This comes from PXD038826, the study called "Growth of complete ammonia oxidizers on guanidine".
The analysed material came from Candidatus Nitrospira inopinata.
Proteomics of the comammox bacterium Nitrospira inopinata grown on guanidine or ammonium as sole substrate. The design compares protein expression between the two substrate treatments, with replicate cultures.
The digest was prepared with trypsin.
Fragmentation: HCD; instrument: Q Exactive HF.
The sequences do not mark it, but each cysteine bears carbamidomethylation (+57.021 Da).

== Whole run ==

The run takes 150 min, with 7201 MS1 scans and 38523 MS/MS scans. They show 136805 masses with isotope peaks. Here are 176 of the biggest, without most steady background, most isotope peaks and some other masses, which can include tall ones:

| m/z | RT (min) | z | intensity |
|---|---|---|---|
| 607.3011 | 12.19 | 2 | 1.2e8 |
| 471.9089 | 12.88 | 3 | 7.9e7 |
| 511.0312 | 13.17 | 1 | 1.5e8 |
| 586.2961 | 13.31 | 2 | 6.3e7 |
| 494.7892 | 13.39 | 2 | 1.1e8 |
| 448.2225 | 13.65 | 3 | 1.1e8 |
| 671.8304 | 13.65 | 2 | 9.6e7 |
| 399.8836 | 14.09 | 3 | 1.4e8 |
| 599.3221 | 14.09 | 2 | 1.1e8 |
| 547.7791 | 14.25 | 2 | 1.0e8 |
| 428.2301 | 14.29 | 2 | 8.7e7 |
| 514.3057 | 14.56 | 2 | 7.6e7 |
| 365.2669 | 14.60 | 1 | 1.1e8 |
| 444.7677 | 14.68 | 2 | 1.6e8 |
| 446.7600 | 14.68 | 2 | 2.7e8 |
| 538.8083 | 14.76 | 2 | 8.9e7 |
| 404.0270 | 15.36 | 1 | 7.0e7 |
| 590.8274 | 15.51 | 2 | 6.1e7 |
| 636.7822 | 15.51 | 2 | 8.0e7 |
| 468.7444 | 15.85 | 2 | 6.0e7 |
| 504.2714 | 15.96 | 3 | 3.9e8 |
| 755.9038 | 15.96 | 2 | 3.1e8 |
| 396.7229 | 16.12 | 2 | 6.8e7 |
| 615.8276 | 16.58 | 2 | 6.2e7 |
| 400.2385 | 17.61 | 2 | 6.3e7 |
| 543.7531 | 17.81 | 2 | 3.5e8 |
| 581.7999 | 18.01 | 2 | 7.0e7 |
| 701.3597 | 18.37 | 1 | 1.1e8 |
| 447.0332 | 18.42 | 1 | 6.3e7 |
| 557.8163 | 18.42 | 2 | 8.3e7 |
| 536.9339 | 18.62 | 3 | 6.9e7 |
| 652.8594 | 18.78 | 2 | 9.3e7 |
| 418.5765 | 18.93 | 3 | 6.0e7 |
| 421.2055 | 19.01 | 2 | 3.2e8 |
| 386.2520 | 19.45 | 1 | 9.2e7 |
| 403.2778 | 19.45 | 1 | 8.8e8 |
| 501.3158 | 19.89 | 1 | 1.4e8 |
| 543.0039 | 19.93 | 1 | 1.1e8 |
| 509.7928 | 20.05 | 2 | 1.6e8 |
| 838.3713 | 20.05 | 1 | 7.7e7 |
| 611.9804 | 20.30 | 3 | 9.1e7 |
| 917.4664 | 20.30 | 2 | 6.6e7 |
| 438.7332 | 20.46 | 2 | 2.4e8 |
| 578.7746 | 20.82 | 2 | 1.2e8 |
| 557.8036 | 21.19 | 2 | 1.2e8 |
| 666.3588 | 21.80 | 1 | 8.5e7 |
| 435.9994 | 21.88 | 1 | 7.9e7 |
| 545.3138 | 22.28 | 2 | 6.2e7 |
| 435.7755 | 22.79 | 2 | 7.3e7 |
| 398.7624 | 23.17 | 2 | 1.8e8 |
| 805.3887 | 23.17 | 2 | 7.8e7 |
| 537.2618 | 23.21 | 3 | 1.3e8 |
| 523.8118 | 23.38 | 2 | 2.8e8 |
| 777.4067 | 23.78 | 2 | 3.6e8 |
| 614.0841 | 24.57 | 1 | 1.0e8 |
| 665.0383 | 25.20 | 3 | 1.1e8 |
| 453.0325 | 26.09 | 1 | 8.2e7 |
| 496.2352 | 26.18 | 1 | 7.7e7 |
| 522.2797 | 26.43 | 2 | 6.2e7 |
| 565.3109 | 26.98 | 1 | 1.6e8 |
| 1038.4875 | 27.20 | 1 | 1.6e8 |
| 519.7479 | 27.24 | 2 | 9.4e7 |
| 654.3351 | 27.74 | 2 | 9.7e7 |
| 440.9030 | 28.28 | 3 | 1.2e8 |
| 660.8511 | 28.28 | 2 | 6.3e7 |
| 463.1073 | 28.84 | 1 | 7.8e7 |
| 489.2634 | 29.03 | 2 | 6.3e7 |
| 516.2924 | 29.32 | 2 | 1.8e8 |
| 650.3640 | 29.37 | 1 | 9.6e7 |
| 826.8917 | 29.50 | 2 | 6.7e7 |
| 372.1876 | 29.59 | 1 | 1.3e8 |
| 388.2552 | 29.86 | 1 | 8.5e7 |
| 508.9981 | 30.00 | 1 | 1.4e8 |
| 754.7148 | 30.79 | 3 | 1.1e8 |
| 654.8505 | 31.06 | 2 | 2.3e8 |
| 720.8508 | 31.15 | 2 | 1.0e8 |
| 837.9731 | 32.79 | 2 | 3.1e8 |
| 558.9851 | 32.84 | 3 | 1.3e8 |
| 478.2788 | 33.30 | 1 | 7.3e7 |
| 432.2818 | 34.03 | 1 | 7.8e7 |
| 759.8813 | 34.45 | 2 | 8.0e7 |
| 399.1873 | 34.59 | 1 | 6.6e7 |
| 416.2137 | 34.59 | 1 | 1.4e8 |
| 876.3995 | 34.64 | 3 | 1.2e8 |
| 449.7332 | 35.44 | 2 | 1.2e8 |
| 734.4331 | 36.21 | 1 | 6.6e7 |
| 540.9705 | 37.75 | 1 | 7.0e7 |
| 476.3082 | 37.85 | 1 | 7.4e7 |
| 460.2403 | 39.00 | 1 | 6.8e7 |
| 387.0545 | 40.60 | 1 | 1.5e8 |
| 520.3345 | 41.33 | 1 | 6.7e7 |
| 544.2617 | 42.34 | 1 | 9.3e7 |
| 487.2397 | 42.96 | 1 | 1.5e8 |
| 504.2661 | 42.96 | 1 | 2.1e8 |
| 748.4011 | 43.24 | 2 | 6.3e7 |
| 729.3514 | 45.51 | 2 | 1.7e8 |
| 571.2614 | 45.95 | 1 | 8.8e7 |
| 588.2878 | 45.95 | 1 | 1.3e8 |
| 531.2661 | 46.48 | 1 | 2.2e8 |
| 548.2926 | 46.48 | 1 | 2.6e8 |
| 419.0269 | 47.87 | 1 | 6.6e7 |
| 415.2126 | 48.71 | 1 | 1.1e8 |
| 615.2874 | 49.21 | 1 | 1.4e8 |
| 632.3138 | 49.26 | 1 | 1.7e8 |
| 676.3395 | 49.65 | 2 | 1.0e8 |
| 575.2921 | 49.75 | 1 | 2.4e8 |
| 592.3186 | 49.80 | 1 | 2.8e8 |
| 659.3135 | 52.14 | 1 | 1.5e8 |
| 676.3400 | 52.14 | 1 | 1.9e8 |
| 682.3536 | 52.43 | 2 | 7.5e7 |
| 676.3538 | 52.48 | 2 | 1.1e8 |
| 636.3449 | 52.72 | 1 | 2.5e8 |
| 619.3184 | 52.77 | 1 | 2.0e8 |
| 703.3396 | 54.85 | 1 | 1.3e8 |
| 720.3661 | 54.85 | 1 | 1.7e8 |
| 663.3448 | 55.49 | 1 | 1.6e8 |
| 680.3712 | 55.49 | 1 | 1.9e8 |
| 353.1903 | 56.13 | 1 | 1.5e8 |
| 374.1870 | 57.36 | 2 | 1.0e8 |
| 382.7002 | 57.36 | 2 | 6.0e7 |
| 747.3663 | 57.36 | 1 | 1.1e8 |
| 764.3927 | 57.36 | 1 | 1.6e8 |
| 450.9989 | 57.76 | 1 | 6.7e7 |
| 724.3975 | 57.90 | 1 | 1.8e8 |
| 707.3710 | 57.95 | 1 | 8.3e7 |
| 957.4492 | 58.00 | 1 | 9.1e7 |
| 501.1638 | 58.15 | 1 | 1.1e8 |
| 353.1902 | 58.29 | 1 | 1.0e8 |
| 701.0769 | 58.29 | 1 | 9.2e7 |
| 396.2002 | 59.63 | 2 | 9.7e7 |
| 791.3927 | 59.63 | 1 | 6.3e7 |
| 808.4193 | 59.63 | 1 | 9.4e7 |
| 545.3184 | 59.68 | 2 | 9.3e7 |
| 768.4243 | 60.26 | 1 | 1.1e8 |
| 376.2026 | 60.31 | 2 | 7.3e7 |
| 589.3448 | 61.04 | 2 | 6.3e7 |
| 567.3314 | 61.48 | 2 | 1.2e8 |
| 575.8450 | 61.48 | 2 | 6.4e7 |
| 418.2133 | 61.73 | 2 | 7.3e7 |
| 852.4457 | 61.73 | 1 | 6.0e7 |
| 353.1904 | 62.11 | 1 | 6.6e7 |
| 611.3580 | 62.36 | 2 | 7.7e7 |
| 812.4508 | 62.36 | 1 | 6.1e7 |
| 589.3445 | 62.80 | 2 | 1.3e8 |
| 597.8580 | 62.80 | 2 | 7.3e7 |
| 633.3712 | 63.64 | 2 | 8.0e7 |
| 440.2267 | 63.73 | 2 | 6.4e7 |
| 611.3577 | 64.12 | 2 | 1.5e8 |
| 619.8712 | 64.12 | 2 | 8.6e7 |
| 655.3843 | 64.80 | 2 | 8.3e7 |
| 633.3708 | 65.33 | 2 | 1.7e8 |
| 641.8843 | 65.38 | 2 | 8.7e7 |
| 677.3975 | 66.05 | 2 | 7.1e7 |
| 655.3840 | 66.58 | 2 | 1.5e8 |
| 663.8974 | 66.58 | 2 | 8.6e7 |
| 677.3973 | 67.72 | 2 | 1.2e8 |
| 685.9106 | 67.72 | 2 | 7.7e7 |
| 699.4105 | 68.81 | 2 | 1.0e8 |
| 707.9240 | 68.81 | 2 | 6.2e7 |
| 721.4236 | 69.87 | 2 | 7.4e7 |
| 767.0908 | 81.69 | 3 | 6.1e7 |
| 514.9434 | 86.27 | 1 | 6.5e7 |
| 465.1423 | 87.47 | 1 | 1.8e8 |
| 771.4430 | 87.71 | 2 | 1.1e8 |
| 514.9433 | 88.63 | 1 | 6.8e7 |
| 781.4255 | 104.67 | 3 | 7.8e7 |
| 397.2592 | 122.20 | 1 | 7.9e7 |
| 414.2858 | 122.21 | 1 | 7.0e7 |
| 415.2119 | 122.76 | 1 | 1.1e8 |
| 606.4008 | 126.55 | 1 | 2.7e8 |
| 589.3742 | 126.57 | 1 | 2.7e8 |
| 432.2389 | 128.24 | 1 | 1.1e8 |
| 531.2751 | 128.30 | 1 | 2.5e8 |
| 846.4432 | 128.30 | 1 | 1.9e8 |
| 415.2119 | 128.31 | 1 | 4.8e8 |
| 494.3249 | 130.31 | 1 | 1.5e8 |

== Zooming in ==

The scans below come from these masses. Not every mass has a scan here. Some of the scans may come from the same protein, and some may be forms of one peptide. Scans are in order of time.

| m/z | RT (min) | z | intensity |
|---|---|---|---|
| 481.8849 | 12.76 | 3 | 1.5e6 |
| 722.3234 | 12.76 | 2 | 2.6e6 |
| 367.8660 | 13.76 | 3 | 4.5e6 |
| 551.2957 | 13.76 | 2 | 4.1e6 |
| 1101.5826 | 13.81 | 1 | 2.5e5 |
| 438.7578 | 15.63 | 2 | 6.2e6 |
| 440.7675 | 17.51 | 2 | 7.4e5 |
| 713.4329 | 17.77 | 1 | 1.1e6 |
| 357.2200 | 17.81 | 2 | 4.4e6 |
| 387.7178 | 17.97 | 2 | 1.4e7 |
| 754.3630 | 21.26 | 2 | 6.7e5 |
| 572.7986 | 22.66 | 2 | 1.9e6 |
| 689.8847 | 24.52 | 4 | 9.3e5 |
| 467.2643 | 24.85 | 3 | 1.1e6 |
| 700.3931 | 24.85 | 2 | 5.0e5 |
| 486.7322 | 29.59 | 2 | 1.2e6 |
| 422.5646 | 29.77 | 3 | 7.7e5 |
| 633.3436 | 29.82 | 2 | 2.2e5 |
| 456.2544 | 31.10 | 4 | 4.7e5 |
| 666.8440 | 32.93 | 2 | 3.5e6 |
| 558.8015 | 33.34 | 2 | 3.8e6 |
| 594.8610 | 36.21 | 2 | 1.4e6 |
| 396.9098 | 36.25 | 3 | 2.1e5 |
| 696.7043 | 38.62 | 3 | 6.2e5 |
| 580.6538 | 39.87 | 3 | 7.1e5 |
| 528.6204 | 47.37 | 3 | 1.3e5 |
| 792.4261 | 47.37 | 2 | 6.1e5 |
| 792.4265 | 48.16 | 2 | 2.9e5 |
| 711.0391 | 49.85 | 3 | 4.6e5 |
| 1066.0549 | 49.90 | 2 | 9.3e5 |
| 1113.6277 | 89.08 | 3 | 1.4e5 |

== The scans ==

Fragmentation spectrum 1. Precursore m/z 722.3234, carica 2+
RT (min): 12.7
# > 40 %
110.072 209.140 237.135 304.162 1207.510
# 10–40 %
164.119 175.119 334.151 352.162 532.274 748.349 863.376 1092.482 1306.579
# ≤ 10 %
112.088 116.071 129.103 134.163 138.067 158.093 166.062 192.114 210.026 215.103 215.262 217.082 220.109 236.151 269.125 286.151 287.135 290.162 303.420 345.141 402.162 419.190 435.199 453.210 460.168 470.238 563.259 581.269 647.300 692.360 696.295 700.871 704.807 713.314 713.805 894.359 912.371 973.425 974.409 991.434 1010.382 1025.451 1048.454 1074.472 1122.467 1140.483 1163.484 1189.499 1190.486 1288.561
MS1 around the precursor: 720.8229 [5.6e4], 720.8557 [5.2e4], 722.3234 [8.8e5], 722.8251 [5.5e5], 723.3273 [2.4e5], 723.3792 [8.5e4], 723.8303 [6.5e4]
Peptide: HVDTQDTDLDER
Confidence: confident, 99%
Could also be: n/a
Peak identities:
y1 175.12
y2 304.16
y3 419.19
y4 532.27
y5 647.30
y6 748.35
y7 863.38
y8 991.43
y9 1092.48
y10 1207.51
y11 1306.58
b2 237.14
b3 352.16
b4 453.21
b5 581.27
b6 696.30
b8 912.37
b9 1025.45
b10 1140.48
y1-17 158.09
y2-18 286.15
y2-17 287.14
y3-17 402.16
y8-18 973.43
y8-17 974.41
y9-18 1074.47
y10-18 1189.50
y10-17 1190.49
y11-18 1288.56
b3-18 334.15
b4-18 435.20
b5-18 563.26
b8-18 894.36
b10-18 1122.47
a2 209.14
precursor-18^2 713.31
precursor-17^2 713.81
VD internal 215.10
DT internal 217.08
DTQ internal 345.14
DTQD internal 460.17
immonium H 110.07
immonium R-17 112.09

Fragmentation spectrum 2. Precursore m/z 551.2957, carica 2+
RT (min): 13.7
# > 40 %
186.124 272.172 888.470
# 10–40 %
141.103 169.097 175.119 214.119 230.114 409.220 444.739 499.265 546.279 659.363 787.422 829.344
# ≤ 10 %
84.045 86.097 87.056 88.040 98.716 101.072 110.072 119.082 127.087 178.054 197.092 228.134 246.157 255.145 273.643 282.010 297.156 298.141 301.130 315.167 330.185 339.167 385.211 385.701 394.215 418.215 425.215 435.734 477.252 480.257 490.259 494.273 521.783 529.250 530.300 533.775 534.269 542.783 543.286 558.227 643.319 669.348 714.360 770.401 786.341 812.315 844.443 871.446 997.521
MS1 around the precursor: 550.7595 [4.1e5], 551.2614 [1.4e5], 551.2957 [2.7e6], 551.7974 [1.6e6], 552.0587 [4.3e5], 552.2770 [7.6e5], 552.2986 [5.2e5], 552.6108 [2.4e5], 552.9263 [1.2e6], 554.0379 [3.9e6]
Peptide: NVTQLHYAR
Confidence: confident, 99%
Could also be: n/a
Peak identities:
y1 175.12
y2 246.16
y3 409.22
y4 546.28
y4^2 273.64
y5 659.36
y5^2 330.19
y6 787.42
y6^2 394.22
y7 888.47
y7^2 444.74
y8^2 494.27
b2 214.12
b3 315.17
y4-17 529.25
y6-17 770.40
y6-17^2 385.70
y7-17 871.45
y7-18^2 435.73
b2-17 197.09
b3-18 297.16
b3-17 298.14
b4-18 425.22
a1 87.06
a2 186.12
precursor-17^2 542.78
TQ internal 230.11
HY internal 301.13
TQLH internal 480.26
immonium Q-17 84.05
immonium L/I 86.10
immonium Q 101.07
immonium H 110.07
precursor-17^2 M+1 543.29

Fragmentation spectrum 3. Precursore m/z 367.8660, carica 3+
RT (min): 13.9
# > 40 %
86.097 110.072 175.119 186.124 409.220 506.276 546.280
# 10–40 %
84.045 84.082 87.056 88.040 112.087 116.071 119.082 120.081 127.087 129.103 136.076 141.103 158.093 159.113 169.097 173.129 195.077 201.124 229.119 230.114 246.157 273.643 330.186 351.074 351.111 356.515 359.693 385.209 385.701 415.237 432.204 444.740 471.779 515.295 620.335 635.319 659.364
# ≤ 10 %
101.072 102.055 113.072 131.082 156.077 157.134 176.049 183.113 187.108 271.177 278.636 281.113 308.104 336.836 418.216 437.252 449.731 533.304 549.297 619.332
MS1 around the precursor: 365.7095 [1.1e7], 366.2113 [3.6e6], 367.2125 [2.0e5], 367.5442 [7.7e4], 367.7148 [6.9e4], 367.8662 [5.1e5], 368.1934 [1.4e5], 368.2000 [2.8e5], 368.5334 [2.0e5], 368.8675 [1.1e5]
The same neutral mass as scan 2, at another charge and at about the same time. The peaks in common include scan 2's y1, y2, y3, y4, y4^2, y5, y5^2 and y7^2.
Peptide: NVTQLHYAR
Confidence: confident, 99%
Could also be: n/a
Peak identities:
y1 175.12
y2 246.16
y3 409.22
y4 546.28
y4^2 273.64
y5 659.36
y5^2 330.19
y7^2 444.74
y1-17 158.09
y6-17^2 385.70
a1 87.06
a2 186.12
VT-28 internal 173.13
VT-18 internal 183.11
VT internal 201.12
TQ internal 230.11
immonium Q-17 84.05
immonium L/I 86.10
immonium Q 101.07
immonium H 110.07
immonium R-17 112.09
immonium Y 136.08

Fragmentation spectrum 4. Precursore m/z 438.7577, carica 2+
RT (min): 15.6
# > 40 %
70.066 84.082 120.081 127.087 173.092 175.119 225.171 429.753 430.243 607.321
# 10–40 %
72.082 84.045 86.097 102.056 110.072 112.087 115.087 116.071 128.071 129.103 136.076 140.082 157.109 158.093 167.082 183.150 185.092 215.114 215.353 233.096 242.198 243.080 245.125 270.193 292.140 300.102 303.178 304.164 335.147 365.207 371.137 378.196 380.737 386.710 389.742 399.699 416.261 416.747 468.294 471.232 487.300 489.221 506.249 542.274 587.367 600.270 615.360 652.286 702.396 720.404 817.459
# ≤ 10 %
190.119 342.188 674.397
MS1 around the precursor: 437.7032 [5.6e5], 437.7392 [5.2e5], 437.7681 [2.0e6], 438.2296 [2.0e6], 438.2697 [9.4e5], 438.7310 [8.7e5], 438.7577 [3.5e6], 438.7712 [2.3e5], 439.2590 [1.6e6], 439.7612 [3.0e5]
Peptide: RIPTFSR
Confidence: probable, 95%
Could also be: n/a
Peak identities:
y1 175.12
y5 607.32
y5^2 304.16
y6 720.40
b2 270.19
b4 468.29
b5 615.36
b6 702.40
y1-18 157.11
y1-17 158.09
y2-17 245.13
a2 242.20
a5 587.37
a6 674.40
precursor-18^2 429.75
precursor-17^2 430.24
immonium P 70.07
immonium L/I 86.10
immonium R-17 112.09
immonium F 120.08

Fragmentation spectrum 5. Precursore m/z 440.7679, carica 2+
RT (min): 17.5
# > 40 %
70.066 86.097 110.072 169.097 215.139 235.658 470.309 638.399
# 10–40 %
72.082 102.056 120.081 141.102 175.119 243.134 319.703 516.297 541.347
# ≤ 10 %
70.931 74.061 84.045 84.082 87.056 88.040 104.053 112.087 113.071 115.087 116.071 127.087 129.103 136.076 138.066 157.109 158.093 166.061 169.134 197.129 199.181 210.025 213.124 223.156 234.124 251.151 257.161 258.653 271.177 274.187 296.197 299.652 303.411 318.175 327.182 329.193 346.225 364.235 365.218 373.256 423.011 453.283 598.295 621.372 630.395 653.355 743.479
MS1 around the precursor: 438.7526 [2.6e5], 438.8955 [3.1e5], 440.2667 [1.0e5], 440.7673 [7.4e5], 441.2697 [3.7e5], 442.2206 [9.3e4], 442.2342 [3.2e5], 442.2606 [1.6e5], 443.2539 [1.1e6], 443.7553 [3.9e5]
Peptide: LEPAPVVR
Confidence: confident, 99%
Could also be: n/a
Peak identities:
y1 175.12
y2 274.19
y3 373.26
y4 470.31
y4^2 235.66
y5 541.35
y5^2 271.18
y6 638.40
y6^2 319.70
b2 243.13
y1-18 157.11
y1-17 158.09
y2-17 257.16
y4-17 453.28
y6-17 621.37
a2 215.14
PA-28 internal 141.10
PA internal 169.10
PV-28 internal 169.13
PV internal 197.13
PVV internal 296.20
PAPV internal 365.22
immonium P 70.07
immonium V 72.08
immonium E-18 84.05
immonium L/I 86.10
immonium E 102.06
immonium R-17 112.09

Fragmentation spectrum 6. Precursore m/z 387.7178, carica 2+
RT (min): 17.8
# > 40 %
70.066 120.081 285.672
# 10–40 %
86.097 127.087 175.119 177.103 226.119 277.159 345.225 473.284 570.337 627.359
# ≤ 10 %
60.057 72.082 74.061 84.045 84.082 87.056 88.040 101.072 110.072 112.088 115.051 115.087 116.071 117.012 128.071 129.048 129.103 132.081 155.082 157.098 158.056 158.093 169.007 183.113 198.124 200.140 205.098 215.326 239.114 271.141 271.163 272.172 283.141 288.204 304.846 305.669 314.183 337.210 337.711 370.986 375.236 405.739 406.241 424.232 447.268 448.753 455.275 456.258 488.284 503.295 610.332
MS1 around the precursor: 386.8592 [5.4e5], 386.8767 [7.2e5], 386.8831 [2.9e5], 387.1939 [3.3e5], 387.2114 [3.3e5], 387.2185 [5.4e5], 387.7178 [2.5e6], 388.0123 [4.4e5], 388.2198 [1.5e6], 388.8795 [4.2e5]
Peptide: FGPQGIR
Confidence: confident, 99%
Could also be: n/a
Peak identities:
y1 175.12
y2 288.20
y3 345.23
y4 473.28
y5 570.34
y5^2 285.67
y6 627.36
y6^2 314.18
b2 205.10
y1-17 158.09
y4-18 455.28
y4-17 456.26
y5-17^2 277.16
y6-17 610.33
y6-17^2 305.67
a2 177.10
GP-28 internal 127.09
GP internal 155.08
PQ-28 internal 198.12
PQ internal 226.12
GPQ internal 283.14
immonium P 70.07
immonium Q-17 84.05
immonium L/I 86.10
immonium Q 101.07
immonium R-17 112.09
immonium F 120.08

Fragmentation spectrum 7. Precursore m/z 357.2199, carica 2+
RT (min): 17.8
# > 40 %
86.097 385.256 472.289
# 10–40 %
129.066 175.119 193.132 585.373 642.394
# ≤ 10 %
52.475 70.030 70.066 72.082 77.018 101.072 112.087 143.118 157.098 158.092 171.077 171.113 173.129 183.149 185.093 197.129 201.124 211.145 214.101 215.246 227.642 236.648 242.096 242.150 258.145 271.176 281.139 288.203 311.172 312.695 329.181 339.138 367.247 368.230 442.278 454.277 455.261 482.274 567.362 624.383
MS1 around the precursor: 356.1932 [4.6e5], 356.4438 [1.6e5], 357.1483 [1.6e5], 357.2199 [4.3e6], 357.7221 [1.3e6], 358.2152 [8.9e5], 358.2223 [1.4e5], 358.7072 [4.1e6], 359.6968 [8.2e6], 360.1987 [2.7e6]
Peptide: AGLSPLR
Confidence: confident, 99%
Could also be: n/a
Peak identities:
y1 175.12
y2 288.20
y3 385.26
y4 472.29
y4^2 236.65
y5 585.37
y6 642.39
b2 129.07
b3 242.15
b4 329.18
y1-17 158.09
y2-17 271.18
y3-18 367.25
y3-17 368.23
y4-18 454.28
y4-17 455.26
y4-18^2 227.64
y5-18 567.36
y6-18 624.38
y6-18^2 312.70
b4-18 311.17
a2 101.07
GL-28 internal 143.12
SP-28 internal 157.10
GL internal 171.11
LS-28 internal 173.13
PL-28 internal 183.15
SP internal 185.09
LS internal 201.12
PL internal 211.15
GLS internal 258.15
immonium P 70.07
immonium L/I 86.10
immonium R-17 112.09

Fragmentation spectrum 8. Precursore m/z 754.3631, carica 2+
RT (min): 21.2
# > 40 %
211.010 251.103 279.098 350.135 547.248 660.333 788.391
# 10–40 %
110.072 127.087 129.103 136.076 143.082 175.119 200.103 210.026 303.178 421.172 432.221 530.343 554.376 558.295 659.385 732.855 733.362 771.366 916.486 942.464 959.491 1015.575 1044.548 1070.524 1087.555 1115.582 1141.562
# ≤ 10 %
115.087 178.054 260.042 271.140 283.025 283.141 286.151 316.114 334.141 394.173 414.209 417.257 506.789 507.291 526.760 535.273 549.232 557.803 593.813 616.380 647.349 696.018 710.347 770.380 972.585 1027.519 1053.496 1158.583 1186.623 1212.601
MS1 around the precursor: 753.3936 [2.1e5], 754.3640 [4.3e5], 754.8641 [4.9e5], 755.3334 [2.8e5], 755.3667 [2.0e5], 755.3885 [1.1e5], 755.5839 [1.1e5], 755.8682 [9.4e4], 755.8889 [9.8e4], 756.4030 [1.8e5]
Peptide: DYAAQK(+43.01)QIDEQR
Confidence: probable, 90%
Could also be: n/a
Peak identities:
y1 175.12
y2 303.18
y3 432.22
y4 547.25
y5 660.33
y6 788.39
y7 959.49
y8 1087.56
y9 1158.58
b2 279.10
b3 350.14
b4 421.17
b5 549.23
y2-17 286.15
y3-18 414.21
y6-18 770.38
y6-17 771.37
y7-17 942.46
y8-17 1070.52
y8-18^2 535.27
y9-17 1141.56
y10-17 1212.60
a2 251.10
AA-28 internal 115.09
AA internal 143.08
AQ internal 200.10
AAQ internal 271.14
immonium Y 136.08

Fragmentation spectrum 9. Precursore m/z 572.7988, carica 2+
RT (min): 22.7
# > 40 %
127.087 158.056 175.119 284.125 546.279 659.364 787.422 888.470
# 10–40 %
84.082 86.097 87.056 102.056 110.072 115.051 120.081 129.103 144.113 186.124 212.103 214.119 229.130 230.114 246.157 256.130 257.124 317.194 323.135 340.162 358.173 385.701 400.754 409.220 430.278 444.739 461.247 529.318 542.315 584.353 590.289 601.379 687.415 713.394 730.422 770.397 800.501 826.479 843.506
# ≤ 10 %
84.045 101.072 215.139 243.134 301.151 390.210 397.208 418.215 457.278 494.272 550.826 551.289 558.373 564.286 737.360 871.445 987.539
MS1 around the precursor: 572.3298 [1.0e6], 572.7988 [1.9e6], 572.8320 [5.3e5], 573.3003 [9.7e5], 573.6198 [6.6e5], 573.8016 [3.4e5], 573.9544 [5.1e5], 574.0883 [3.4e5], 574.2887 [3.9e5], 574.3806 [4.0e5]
Relative to scan 2, this peptide measures about 43.01 Da heavier. The peaks in common include scan 2's y2, y3, y4, y5, y6, y7, y7^2 and y8^2. Moved by the same mass: scan 2's b2 to 257.12, b3 to 358.17.
Peptide: (+43.01)-NVTQLHYAR
Confidence: probable, 90%
Could also be: n/a
Peak identities:
y1 175.12
y2 246.16
y3 409.22
y4 546.28
y5 659.36
y6 787.42
y7 888.47
y7^2 444.74
y8 987.54
y8^2 494.27
b1 158.06
b2 257.12
b3 358.17
y6-17 770.40
y6-17^2 385.70
y7-17 871.45
b3-18 340.16
a2 229.13
precursor-17^2 564.29
TQ-18 internal 212.10
TQ internal 230.11
immonium Q-17 84.05
immonium L/I 86.10
immonium N 87.06
immonium Q 101.07
immonium H 110.07

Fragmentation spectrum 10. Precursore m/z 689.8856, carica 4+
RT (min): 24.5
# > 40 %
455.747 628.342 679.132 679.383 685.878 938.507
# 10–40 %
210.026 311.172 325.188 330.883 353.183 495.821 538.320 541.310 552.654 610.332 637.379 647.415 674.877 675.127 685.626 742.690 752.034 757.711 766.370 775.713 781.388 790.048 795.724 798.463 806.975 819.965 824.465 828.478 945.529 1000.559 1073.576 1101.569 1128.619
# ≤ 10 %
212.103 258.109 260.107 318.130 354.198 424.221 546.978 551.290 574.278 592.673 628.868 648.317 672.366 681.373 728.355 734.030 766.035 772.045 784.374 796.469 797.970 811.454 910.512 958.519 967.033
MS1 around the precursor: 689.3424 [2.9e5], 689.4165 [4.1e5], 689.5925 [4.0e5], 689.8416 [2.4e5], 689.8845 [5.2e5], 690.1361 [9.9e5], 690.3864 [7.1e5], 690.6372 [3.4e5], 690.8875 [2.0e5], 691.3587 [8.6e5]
Peptide: RLEAASPVNYPNK(+43.01)PADRPIRPVPR
Confidence: possible, 40%
Could also be: n/a
Peak identities:
y8^2 495.82
y8^3 330.88
y11^2 637.38
y14^2 828.48
y14^3 552.65
y16^2 967.03
b5 541.31
b6 628.34
b8 824.47
b9 938.51
b10 1101.57
b10^2 551.29
y11-17^2 628.87
y14-17^2 819.97
y16-17^2 958.52
b6-18 610.33
b7-18^2 354.20
a8 796.47
a9 910.51
a10 1073.58
precursor-17^4 685.63
PVN internal 311.17
precursor-17^4 M+1 685.88

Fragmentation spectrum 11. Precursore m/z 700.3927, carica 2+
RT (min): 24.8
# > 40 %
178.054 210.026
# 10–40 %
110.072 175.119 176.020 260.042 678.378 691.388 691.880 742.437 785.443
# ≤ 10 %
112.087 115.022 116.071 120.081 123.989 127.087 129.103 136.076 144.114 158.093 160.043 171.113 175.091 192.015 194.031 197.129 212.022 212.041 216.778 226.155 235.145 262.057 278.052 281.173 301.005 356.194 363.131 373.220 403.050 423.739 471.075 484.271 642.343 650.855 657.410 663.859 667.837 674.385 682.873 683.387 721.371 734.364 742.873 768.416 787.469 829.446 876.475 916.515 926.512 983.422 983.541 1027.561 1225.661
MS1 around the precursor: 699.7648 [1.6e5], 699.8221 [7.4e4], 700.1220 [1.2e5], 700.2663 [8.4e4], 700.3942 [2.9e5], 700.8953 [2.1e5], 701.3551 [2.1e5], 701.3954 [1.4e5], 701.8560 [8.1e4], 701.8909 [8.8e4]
Peptide: VPMREISLTPTR
Confidence: confident, 99%
Could also be: n/a
Peak identities:
y1 175.12
y3 373.22
y6 674.39
y7 787.47
y8 916.52
y11^2 650.86
b2 197.13
b4 484.27
b8 926.51
b9 1027.56
b11 1225.66
y1-17 158.09
y3-17 356.19
y11-17^2 642.34
precursor-18^2 691.39
precursor-17^2 691.88
immonium R-17 112.09

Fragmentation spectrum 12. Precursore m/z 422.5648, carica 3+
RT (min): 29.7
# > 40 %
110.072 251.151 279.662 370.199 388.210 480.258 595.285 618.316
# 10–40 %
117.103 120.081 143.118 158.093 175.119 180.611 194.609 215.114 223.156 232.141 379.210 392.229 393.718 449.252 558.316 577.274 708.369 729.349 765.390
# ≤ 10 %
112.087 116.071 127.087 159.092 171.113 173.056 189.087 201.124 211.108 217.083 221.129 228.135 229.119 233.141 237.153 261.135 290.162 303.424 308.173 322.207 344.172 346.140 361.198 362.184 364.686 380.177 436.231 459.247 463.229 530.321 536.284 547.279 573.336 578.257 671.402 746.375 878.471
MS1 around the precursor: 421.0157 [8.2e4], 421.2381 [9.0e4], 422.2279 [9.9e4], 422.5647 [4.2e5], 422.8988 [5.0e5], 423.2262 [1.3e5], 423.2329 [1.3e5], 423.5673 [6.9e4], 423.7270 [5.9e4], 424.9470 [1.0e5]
Peptide: HLHLGLDTFGR
Confidence: confident, 99%
Could also be: n/a
Peak identities:
y1 175.12
y2 232.14
y3 379.21
y4 480.26
y5 595.29
y6 708.37
y7 765.39
y8 878.47
b2 251.15
b3 388.21
b3^2 194.61
b5 558.32
b5^2 279.66
b6 671.40
b7^2 393.72
y1-17 158.09
y2-17 215.11
y3-18 361.20
y3-17 362.18
y4-17 463.23
y5-18 577.27
y5-17 578.26
b2-18 233.14
b3-18 370.20
a2 223.16
a5 530.32
LG-28 internal 143.12
LG internal 171.11
DT-28 internal 189.09
LD-28 internal 201.12
DT internal 217.08
LD internal 229.12
HLG internal 308.17
immonium H 110.07
immonium R-17 112.09
immonium F 120.08

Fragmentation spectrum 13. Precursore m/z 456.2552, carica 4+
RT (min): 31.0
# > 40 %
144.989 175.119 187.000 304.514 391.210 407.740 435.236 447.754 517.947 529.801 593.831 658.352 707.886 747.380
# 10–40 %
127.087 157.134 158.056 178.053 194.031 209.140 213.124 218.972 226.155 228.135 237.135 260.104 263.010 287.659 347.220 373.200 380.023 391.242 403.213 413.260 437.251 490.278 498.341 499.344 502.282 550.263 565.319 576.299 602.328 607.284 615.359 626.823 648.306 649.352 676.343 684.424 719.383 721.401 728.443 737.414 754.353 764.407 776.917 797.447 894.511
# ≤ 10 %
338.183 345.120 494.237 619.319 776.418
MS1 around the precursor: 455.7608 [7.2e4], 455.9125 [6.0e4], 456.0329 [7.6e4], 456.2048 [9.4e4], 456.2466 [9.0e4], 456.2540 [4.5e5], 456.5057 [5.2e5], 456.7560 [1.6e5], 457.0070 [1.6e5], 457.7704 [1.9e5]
Peptide: K(+43.01)VHVEGAFPGVRVPMR
Confidence: possible, 50%
Could also be: (+43.01)-KVHVEGAFPGVRVPMR (possible, 40%)
These differ only in where the modification sits.
Peak identities (first sequence):
y1 175.12
y3 403.21
y4 502.28
y7^2 407.74
y8^3 304.51
y9^2 529.80
y10^2 565.32
y11^2 593.83
y12^2 658.35
y13^2 707.89
y14^2 776.42
y14^3 517.95
b7 764.41
y7-17 797.45
y8-17^2 447.75
y12-18^2 649.35
b2-18^2 127.09
b3-17 391.21
b4-17 490.28
b5-17 619.32
b6-17 676.34
b6-18^2 338.18
b7-17 747.38
VH-28 internal 209.14
VH internal 237.14
y14^2 M+1 776.92

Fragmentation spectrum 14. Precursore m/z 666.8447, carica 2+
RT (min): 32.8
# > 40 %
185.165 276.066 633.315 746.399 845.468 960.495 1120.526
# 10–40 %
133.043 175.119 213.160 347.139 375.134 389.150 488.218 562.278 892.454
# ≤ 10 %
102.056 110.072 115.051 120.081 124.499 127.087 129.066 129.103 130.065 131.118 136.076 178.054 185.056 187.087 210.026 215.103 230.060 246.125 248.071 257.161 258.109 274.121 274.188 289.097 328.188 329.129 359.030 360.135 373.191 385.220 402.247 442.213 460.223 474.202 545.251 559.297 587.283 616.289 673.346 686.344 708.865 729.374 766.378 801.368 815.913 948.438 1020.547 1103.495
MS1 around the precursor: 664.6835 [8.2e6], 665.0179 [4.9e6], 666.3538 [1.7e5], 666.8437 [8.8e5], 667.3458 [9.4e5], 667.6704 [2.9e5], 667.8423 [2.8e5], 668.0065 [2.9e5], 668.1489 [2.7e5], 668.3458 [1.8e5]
Peptide: VICDVLACQVR
Confidence: confident, 99%
Could also be: n/a
Peak identities:
y1 175.12
y2 274.19
y3 402.25
y4 562.28
y5 633.32
y6 746.40
y7 845.47
y8 960.50
y9 1120.53
b2 213.16
b3 373.19
b4 488.22
b5 587.28
y2-17 257.16
y3-17 385.22
y4-17 545.25
y5-17 616.29
y6-17 729.37
y9-17 1103.50
a2 185.17
a4 460.22
DV internal 215.10
CD-28 internal 248.07
IC internal 274.12
CD internal 276.07
CQ internal 289.10
DVL internal 328.19
ACQ internal 360.14
CDV internal 375.13
ICD internal 389.15
immonium C(cam) 133.04

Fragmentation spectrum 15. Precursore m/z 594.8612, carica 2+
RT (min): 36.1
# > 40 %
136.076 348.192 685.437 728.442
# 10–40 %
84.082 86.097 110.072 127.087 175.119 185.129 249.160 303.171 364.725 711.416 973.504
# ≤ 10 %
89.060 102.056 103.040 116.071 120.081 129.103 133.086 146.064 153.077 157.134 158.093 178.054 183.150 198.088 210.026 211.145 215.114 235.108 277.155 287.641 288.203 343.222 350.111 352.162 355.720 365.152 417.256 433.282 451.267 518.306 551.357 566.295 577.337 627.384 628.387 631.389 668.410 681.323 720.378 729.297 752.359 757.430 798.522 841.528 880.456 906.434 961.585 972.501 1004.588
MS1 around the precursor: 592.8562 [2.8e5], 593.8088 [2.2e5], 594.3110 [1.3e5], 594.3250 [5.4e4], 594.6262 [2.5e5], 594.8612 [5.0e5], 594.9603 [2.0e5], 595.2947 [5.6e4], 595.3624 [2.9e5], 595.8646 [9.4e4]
Peptide: LAYIPLTAK(+43.01)R
Confidence: probable, 90%
Could also be: n/a
Peak identities:
y1 175.12
y3 417.26
y4 518.31
y5 631.39
y6 728.44
y6^2 364.73
y7 841.53
y8 1004.59
b2 185.13
b3 348.19
y1-17 158.09
y6-17 711.42
y6-18^2 355.72
a2 157.13
IP-28 internal 183.15
IP internal 211.15
AY internal 235.11
YI-28 internal 249.16
YI internal 277.16
immonium L/I 86.10
immonium Y 136.08

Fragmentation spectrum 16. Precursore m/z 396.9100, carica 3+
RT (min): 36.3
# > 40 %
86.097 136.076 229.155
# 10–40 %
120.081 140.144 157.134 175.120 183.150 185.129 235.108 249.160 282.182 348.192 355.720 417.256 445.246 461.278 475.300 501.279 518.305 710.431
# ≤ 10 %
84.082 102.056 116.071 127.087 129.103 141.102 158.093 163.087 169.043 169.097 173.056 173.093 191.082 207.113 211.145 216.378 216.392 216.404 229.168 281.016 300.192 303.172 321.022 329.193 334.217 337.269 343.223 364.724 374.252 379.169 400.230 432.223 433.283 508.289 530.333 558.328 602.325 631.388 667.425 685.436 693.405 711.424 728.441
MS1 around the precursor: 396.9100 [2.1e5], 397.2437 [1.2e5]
Same neutral mass as scan 15, in a different charge state and at about the same time. Shared peaks include that scan's b2, b3, y1, y3, y4, y5, y6 and y6^2.
Peptide: LAYIPLTAK(+43.01)R
Confidence: probable, 90%
Could also be: n/a
Peak identities:
y1 175.12
y3 417.26
y4 518.31
y5 631.39
y6 728.44
y6^2 364.72
b2 185.13
b3 348.19
b4 461.28
b5 558.33
y1-17 158.09
y2-17 329.19
y3-17 400.23
y4-17 501.28
y6-18 710.43
y6-17 711.42
y6-18^2 355.72
a2 157.13
a4 433.28
a5 530.33
TA internal 173.09
IP-28 internal 183.15
AY-28 internal 207.11
IP internal 211.15
AY internal 235.11
AYIP internal 445.25
immonium L/I 86.10
immonium Y 136.08

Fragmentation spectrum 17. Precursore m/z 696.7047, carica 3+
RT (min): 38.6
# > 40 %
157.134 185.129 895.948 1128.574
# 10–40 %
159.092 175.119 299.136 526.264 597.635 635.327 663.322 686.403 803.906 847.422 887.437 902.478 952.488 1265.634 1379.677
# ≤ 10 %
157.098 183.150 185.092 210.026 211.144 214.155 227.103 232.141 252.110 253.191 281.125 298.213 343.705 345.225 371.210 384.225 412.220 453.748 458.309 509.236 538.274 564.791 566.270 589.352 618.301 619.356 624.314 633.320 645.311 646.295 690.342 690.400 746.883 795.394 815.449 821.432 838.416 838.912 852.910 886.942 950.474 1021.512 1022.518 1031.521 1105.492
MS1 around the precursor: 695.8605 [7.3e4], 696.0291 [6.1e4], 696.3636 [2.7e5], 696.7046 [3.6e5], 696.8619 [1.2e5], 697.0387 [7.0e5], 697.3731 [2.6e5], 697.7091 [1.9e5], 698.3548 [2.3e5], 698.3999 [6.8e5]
Peptide: AIIPSNINHPESEPMIIGR
Confidence: confident, 99%
Could also be: n/a
Peak identities:
y1 175.12
y2 232.14
y3 345.23
y4 458.31
y5 589.35
y6 686.40
y6^2 343.71
y7 815.45
y8 902.48
y9 1031.52
y10 1128.57
y10^2 564.79
y11 1265.63
y11^2 633.32
y12 1379.68
y12^2 690.34
y13^2 746.88
y14^2 803.91
y15^2 847.42
y16^2 895.95
y16^3 597.64
y17^2 952.49
y17^3 635.33
b2 185.13
b3 298.21
y11-18^2 624.31
y14-17^2 795.39
y15-18^2 838.42
y15-17^2 838.91
y16-18^2 886.94
y16-17^2 887.44
a2 157.13
PS-28 internal 157.10
IP-28 internal 183.15
PS internal 185.09
IP internal 211.14
PE internal 227.10
NH internal 252.11
PSN-18 internal 281.13
PSN internal 299.14
IPSN internal 412.22
PSNIN internal 526.26
PSNINH internal 663.32

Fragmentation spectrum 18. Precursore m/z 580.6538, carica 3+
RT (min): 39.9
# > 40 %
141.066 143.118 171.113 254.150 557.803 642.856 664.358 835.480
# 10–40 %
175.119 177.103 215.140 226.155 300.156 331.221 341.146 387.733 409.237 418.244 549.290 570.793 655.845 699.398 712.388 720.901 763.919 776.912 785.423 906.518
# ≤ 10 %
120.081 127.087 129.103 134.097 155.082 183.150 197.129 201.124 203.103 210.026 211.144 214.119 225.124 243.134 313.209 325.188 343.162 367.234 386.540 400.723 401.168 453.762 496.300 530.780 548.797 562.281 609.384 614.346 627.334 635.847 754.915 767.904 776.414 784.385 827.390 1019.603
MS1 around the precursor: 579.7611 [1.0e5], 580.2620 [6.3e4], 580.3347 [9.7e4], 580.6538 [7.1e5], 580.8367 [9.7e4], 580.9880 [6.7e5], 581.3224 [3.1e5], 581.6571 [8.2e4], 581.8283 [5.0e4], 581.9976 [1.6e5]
Peptide: (+43.01)-GLELGLPGADSIKDRR
Confidence: possible, 55%
Could also be: GLELGLPGADSIK(+43.01)DRR (unlikely, 5%)
These differ only in where the modification sits.
Peak identities (first sequence):
y1 175.12
y2 331.22
y6^2 387.73
y10^2 557.80
y11^2 614.35
y12^2 642.86
y13^2 699.40
y14^2 763.92
b2 214.12
b3 343.16
y2-18 313.21
y10-18^2 548.80
y10-17^2 549.29
y14-18^2 754.92
ELG internal 300.16
GLPG internal 325.19
PGAD internal 341.15

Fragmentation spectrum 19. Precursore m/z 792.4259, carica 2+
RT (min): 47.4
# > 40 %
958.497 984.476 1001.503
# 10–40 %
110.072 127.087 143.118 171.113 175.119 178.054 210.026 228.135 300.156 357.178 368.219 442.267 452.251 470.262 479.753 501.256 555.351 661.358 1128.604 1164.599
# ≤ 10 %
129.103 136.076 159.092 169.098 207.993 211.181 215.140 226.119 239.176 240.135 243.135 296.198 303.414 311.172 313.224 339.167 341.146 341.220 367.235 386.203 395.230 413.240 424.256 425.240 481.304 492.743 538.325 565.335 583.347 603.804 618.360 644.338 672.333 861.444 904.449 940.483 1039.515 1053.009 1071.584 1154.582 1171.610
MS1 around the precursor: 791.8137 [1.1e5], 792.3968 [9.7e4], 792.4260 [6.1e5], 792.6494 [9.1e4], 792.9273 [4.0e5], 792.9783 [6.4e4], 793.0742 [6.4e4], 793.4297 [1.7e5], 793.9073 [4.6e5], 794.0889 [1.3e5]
Peptide: GLELGLPGADSIK(+43.01)DR
Confidence: probable, 85%
Could also be: n/a
Peak identities:
y1 175.12
y5 661.36
y8 904.45
y9 1001.50
y9^2 501.26
y11 1171.61
b2 171.11
b3 300.16
b4 413.24
b5 470.26
b6 583.35
y5-17 644.34
y9-17 984.48
y9-17^2 492.74
y11-17 1154.58
b4-18 395.23
b5-18 452.25
b6-18 565.34
a2 143.12
a5 442.27
a6 555.35
LE-28 internal 215.14
PGA internal 226.12
LE internal 243.14
PGAD internal 341.15

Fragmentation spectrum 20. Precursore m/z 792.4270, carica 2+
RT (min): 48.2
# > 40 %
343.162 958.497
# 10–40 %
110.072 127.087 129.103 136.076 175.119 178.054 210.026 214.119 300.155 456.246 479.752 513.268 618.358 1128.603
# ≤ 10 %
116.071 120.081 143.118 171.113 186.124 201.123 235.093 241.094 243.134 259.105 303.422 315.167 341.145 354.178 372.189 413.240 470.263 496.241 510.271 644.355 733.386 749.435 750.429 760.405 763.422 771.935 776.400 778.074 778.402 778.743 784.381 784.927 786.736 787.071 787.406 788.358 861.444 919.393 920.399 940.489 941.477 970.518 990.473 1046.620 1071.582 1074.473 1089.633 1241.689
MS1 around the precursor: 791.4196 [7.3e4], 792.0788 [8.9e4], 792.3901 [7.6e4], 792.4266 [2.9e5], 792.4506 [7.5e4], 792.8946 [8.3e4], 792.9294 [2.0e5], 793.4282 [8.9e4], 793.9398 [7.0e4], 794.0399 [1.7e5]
Peptide: (+43.01)-GLELGLPGADSIKDR
Confidence: probable, 90%
Could also be: n/a
Peak identities:
y1 175.12
y5 618.36
y6 733.39
y8 861.44
y9 958.50
y9^2 479.75
y10 1071.58
y11 1128.60
y12 1241.69
b2 214.12
b3 343.16
b4 456.25
b5 513.27
y9-18 940.49
y9-17 941.48
a2 186.12
a3 315.17
LG-28 internal 143.12
LG internal 171.11
SI internal 201.12
LE internal 243.13
ELG internal 300.16
PGAD internal 341.15
LELG internal 413.24

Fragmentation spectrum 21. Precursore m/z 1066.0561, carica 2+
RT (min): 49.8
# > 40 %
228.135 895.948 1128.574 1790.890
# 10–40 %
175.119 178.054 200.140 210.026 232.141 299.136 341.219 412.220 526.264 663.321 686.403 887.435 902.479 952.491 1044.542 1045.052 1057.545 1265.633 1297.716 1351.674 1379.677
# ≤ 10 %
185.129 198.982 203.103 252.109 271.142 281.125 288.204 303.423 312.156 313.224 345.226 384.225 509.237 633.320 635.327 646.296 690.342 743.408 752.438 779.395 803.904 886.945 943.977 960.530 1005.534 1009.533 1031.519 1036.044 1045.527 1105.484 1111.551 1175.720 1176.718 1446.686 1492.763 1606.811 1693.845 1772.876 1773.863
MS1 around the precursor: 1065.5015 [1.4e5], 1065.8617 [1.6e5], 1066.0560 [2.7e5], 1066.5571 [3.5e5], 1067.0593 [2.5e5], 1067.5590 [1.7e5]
Against scan 17, the neutral mass is about 43.01 Da heavier. Shared peaks include that scan's y10, y11, y11^2, y12, y12^2, y14^2, y16^2 and y17^2. Shifted by that mass: that scan's b2 to 228.14, b3 to 341.22.
Peptide: (+43.01)-AIIPSNINHPESEPMIIGR
Confidence: probable, 90%
Could also be: n/a
Peak identities:
y1 175.12
y2 232.14
y3 345.23
y6 686.40
y8 902.48
y9 1031.52
y10 1128.57
y11 1265.63
y11^2 633.32
y12 1379.68
y12^2 690.34
y13 1492.76
y14 1606.81
y14^2 803.90
y15 1693.85
y16 1790.89
y16^2 895.95
y17^2 952.49
b2 228.14
b3 341.22
b7 752.44
y10-17 1111.55
y16-18 1772.88
y16-17 1773.86
y16-18^2 886.95
y16-17^2 887.44
y17-17^2 943.98
a2 200.14
a3 313.22
precursor-17^2 1057.55
NH internal 252.11
PSN-18 internal 281.13
PSN internal 299.14
IPSN internal 412.22
PSNIN internal 526.26
PSNINH internal 663.32

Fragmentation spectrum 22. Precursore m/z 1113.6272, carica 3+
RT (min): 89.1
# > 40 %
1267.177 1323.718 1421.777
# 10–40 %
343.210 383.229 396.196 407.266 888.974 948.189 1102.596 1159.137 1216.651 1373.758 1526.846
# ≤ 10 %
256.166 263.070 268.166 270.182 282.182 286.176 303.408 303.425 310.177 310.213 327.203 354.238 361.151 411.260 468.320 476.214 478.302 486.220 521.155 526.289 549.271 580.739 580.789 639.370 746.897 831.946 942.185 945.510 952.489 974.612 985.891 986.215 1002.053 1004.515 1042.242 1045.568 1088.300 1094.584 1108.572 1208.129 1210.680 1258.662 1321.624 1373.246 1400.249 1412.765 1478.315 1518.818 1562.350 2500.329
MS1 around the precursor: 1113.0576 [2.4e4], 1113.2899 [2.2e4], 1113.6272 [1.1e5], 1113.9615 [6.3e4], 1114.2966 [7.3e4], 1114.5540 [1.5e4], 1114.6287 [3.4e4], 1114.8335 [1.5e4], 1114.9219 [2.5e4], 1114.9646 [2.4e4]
Peptide: TIAPLPVITDLNSLLNAVVQLGGETPPRDAPR isolated at M+1
Confidence: confident, 99%
Could also be: n/a
Peak identities:
y3 343.21
y14^2 746.90
y16^2 831.95
y17^2 888.97
y18^2 945.51
y19^2 1002.05
y20^2 1045.57
y21^2 1102.60
y22^2 1159.14
y23^2 1216.65
y24^2 1267.18
y25^2 1323.72
y26^2 1373.25
y27^2 1421.78
y28^2 1478.32
y29^2 1526.85
y30^2 1562.35
b3 286.18
b4 383.23
y23-17^2 1208.13
y24-17^2 1258.66
y27-18^2 1412.77
b3-18 268.17
b5-18 478.30
AVV internal 270.18
IAP internal 282.18
LPV internal 310.21
VVQ internal 327.20
PLPV internal 407.27
PVIT internal 411.26
PVITD internal 526.29
PVITDL internal 639.37
y26^2 M+1 1373.76

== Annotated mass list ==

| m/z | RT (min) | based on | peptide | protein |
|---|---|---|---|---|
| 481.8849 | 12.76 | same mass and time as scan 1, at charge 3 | HVDTQDTDLDER | speB |
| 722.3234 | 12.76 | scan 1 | HVDTQDTDLDER | speB |
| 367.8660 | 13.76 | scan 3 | NVTQLHYAR | thiC |
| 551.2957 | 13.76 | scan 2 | NVTQLHYAR | thiC |
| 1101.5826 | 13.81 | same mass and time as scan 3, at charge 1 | NVTQLHYAR | thiC |
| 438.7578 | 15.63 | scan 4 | RIPTFSR | speB |
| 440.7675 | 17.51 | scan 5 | LEPAPVVR | PLD phosphodiesterase domain-containing protein (A0A0S4KU02) |
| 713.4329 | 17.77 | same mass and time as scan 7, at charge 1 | AGLSPLR | thiC |
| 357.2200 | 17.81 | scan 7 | AGLSPLR | thiC |
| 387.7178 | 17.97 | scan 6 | FGPQGIR | speB |
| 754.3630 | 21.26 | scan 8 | DYAAQK(+43.01)QIDEQR | thiC |
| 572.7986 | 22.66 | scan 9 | (+43.01)-NVTQLHYAR | thiC |
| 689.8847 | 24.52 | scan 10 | RLEAASPVNYPNK(+43.01)PADRPIRPVPR (only a guess) | PLD phosphodiesterase domain-containing protein (A0A0S4KU02), if the peptide is right |
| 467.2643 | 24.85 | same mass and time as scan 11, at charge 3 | VPMREISLTPTR | thiC |
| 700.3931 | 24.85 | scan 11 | VPMREISLTPTR | thiC |
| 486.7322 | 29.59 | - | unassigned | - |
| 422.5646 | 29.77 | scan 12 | HLHLGLDTFGR | PLD phosphodiesterase domain-containing protein (A0A0S4KU02) |
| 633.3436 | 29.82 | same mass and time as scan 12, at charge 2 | HLHLGLDTFGR | PLD phosphodiesterase domain-containing protein (A0A0S4KU02) |
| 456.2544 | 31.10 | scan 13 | K(+43.01)VHVEGAFPGVRVPMR (site uncertain) | thiC |
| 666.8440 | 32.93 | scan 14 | VICDVLACQVR | speB |
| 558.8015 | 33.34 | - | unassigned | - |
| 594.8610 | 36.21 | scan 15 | LAYIPLTAK(+43.01)R | thiC |
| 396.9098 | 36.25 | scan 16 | LAYIPLTAK(+43.01)R | thiC |
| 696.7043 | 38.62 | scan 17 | AIIPSNINHPESEPMIIGR | thiC |
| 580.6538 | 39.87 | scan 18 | (+43.01)-GLELGLPGADSIKDRR (uncertain) | speB, if the peptide is right |
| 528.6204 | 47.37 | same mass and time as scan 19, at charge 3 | GLELGLPGADSIK(+43.01)DR | speB |
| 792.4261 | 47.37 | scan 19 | GLELGLPGADSIK(+43.01)DR | speB |
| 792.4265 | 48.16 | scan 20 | (+43.01)-GLELGLPGADSIKDR | speB |
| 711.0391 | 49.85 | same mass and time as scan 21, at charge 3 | (+43.01)-AIIPSNINHPESEPMIIGR | thiC |
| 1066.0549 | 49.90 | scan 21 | (+43.01)-AIIPSNINHPESEPMIIGR | thiC |
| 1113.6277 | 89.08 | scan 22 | TIAPLPVITDLNSLLNAVVQLGGETPPRDAPR isolated at M+1 | PLD phosphodiesterase domain-containing protein (A0A0S4KU02) |

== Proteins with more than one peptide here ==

- Scans 1, 4, 6, 14, 19 and 20: 5 peptides of Putative agmatinase 2 (speB, A0A0S4KUT0, Candidatus Nitrospira). These scans cover residues 43-64, 112-118, 209-220 and 362-372 of its 382 residues. Scan 18 may belong here too.
- Scans 2, 3, 7, 8, 9, 11, 13, 15, 16, 17 and 21: 7 peptides of Phosphomethylpyrimidine synthase (thiC, A0A0S4KUR0, Candidatus Nitrospira). These scans cover residues 38-61, 94-100, 149-157, 222-240, 348-357 and 609-620 of its 642 residues.
- Scans 5, 12 and 22: 3 peptides of PLD phosphodiesterase domain-containing protein (NITINOP_1834, A0A0S4KU02, Candidatus Nitrospira). These scans cover residues 281-291, 339-346 and 570-601 of its 1066 residues. Scan 10 may belong here too.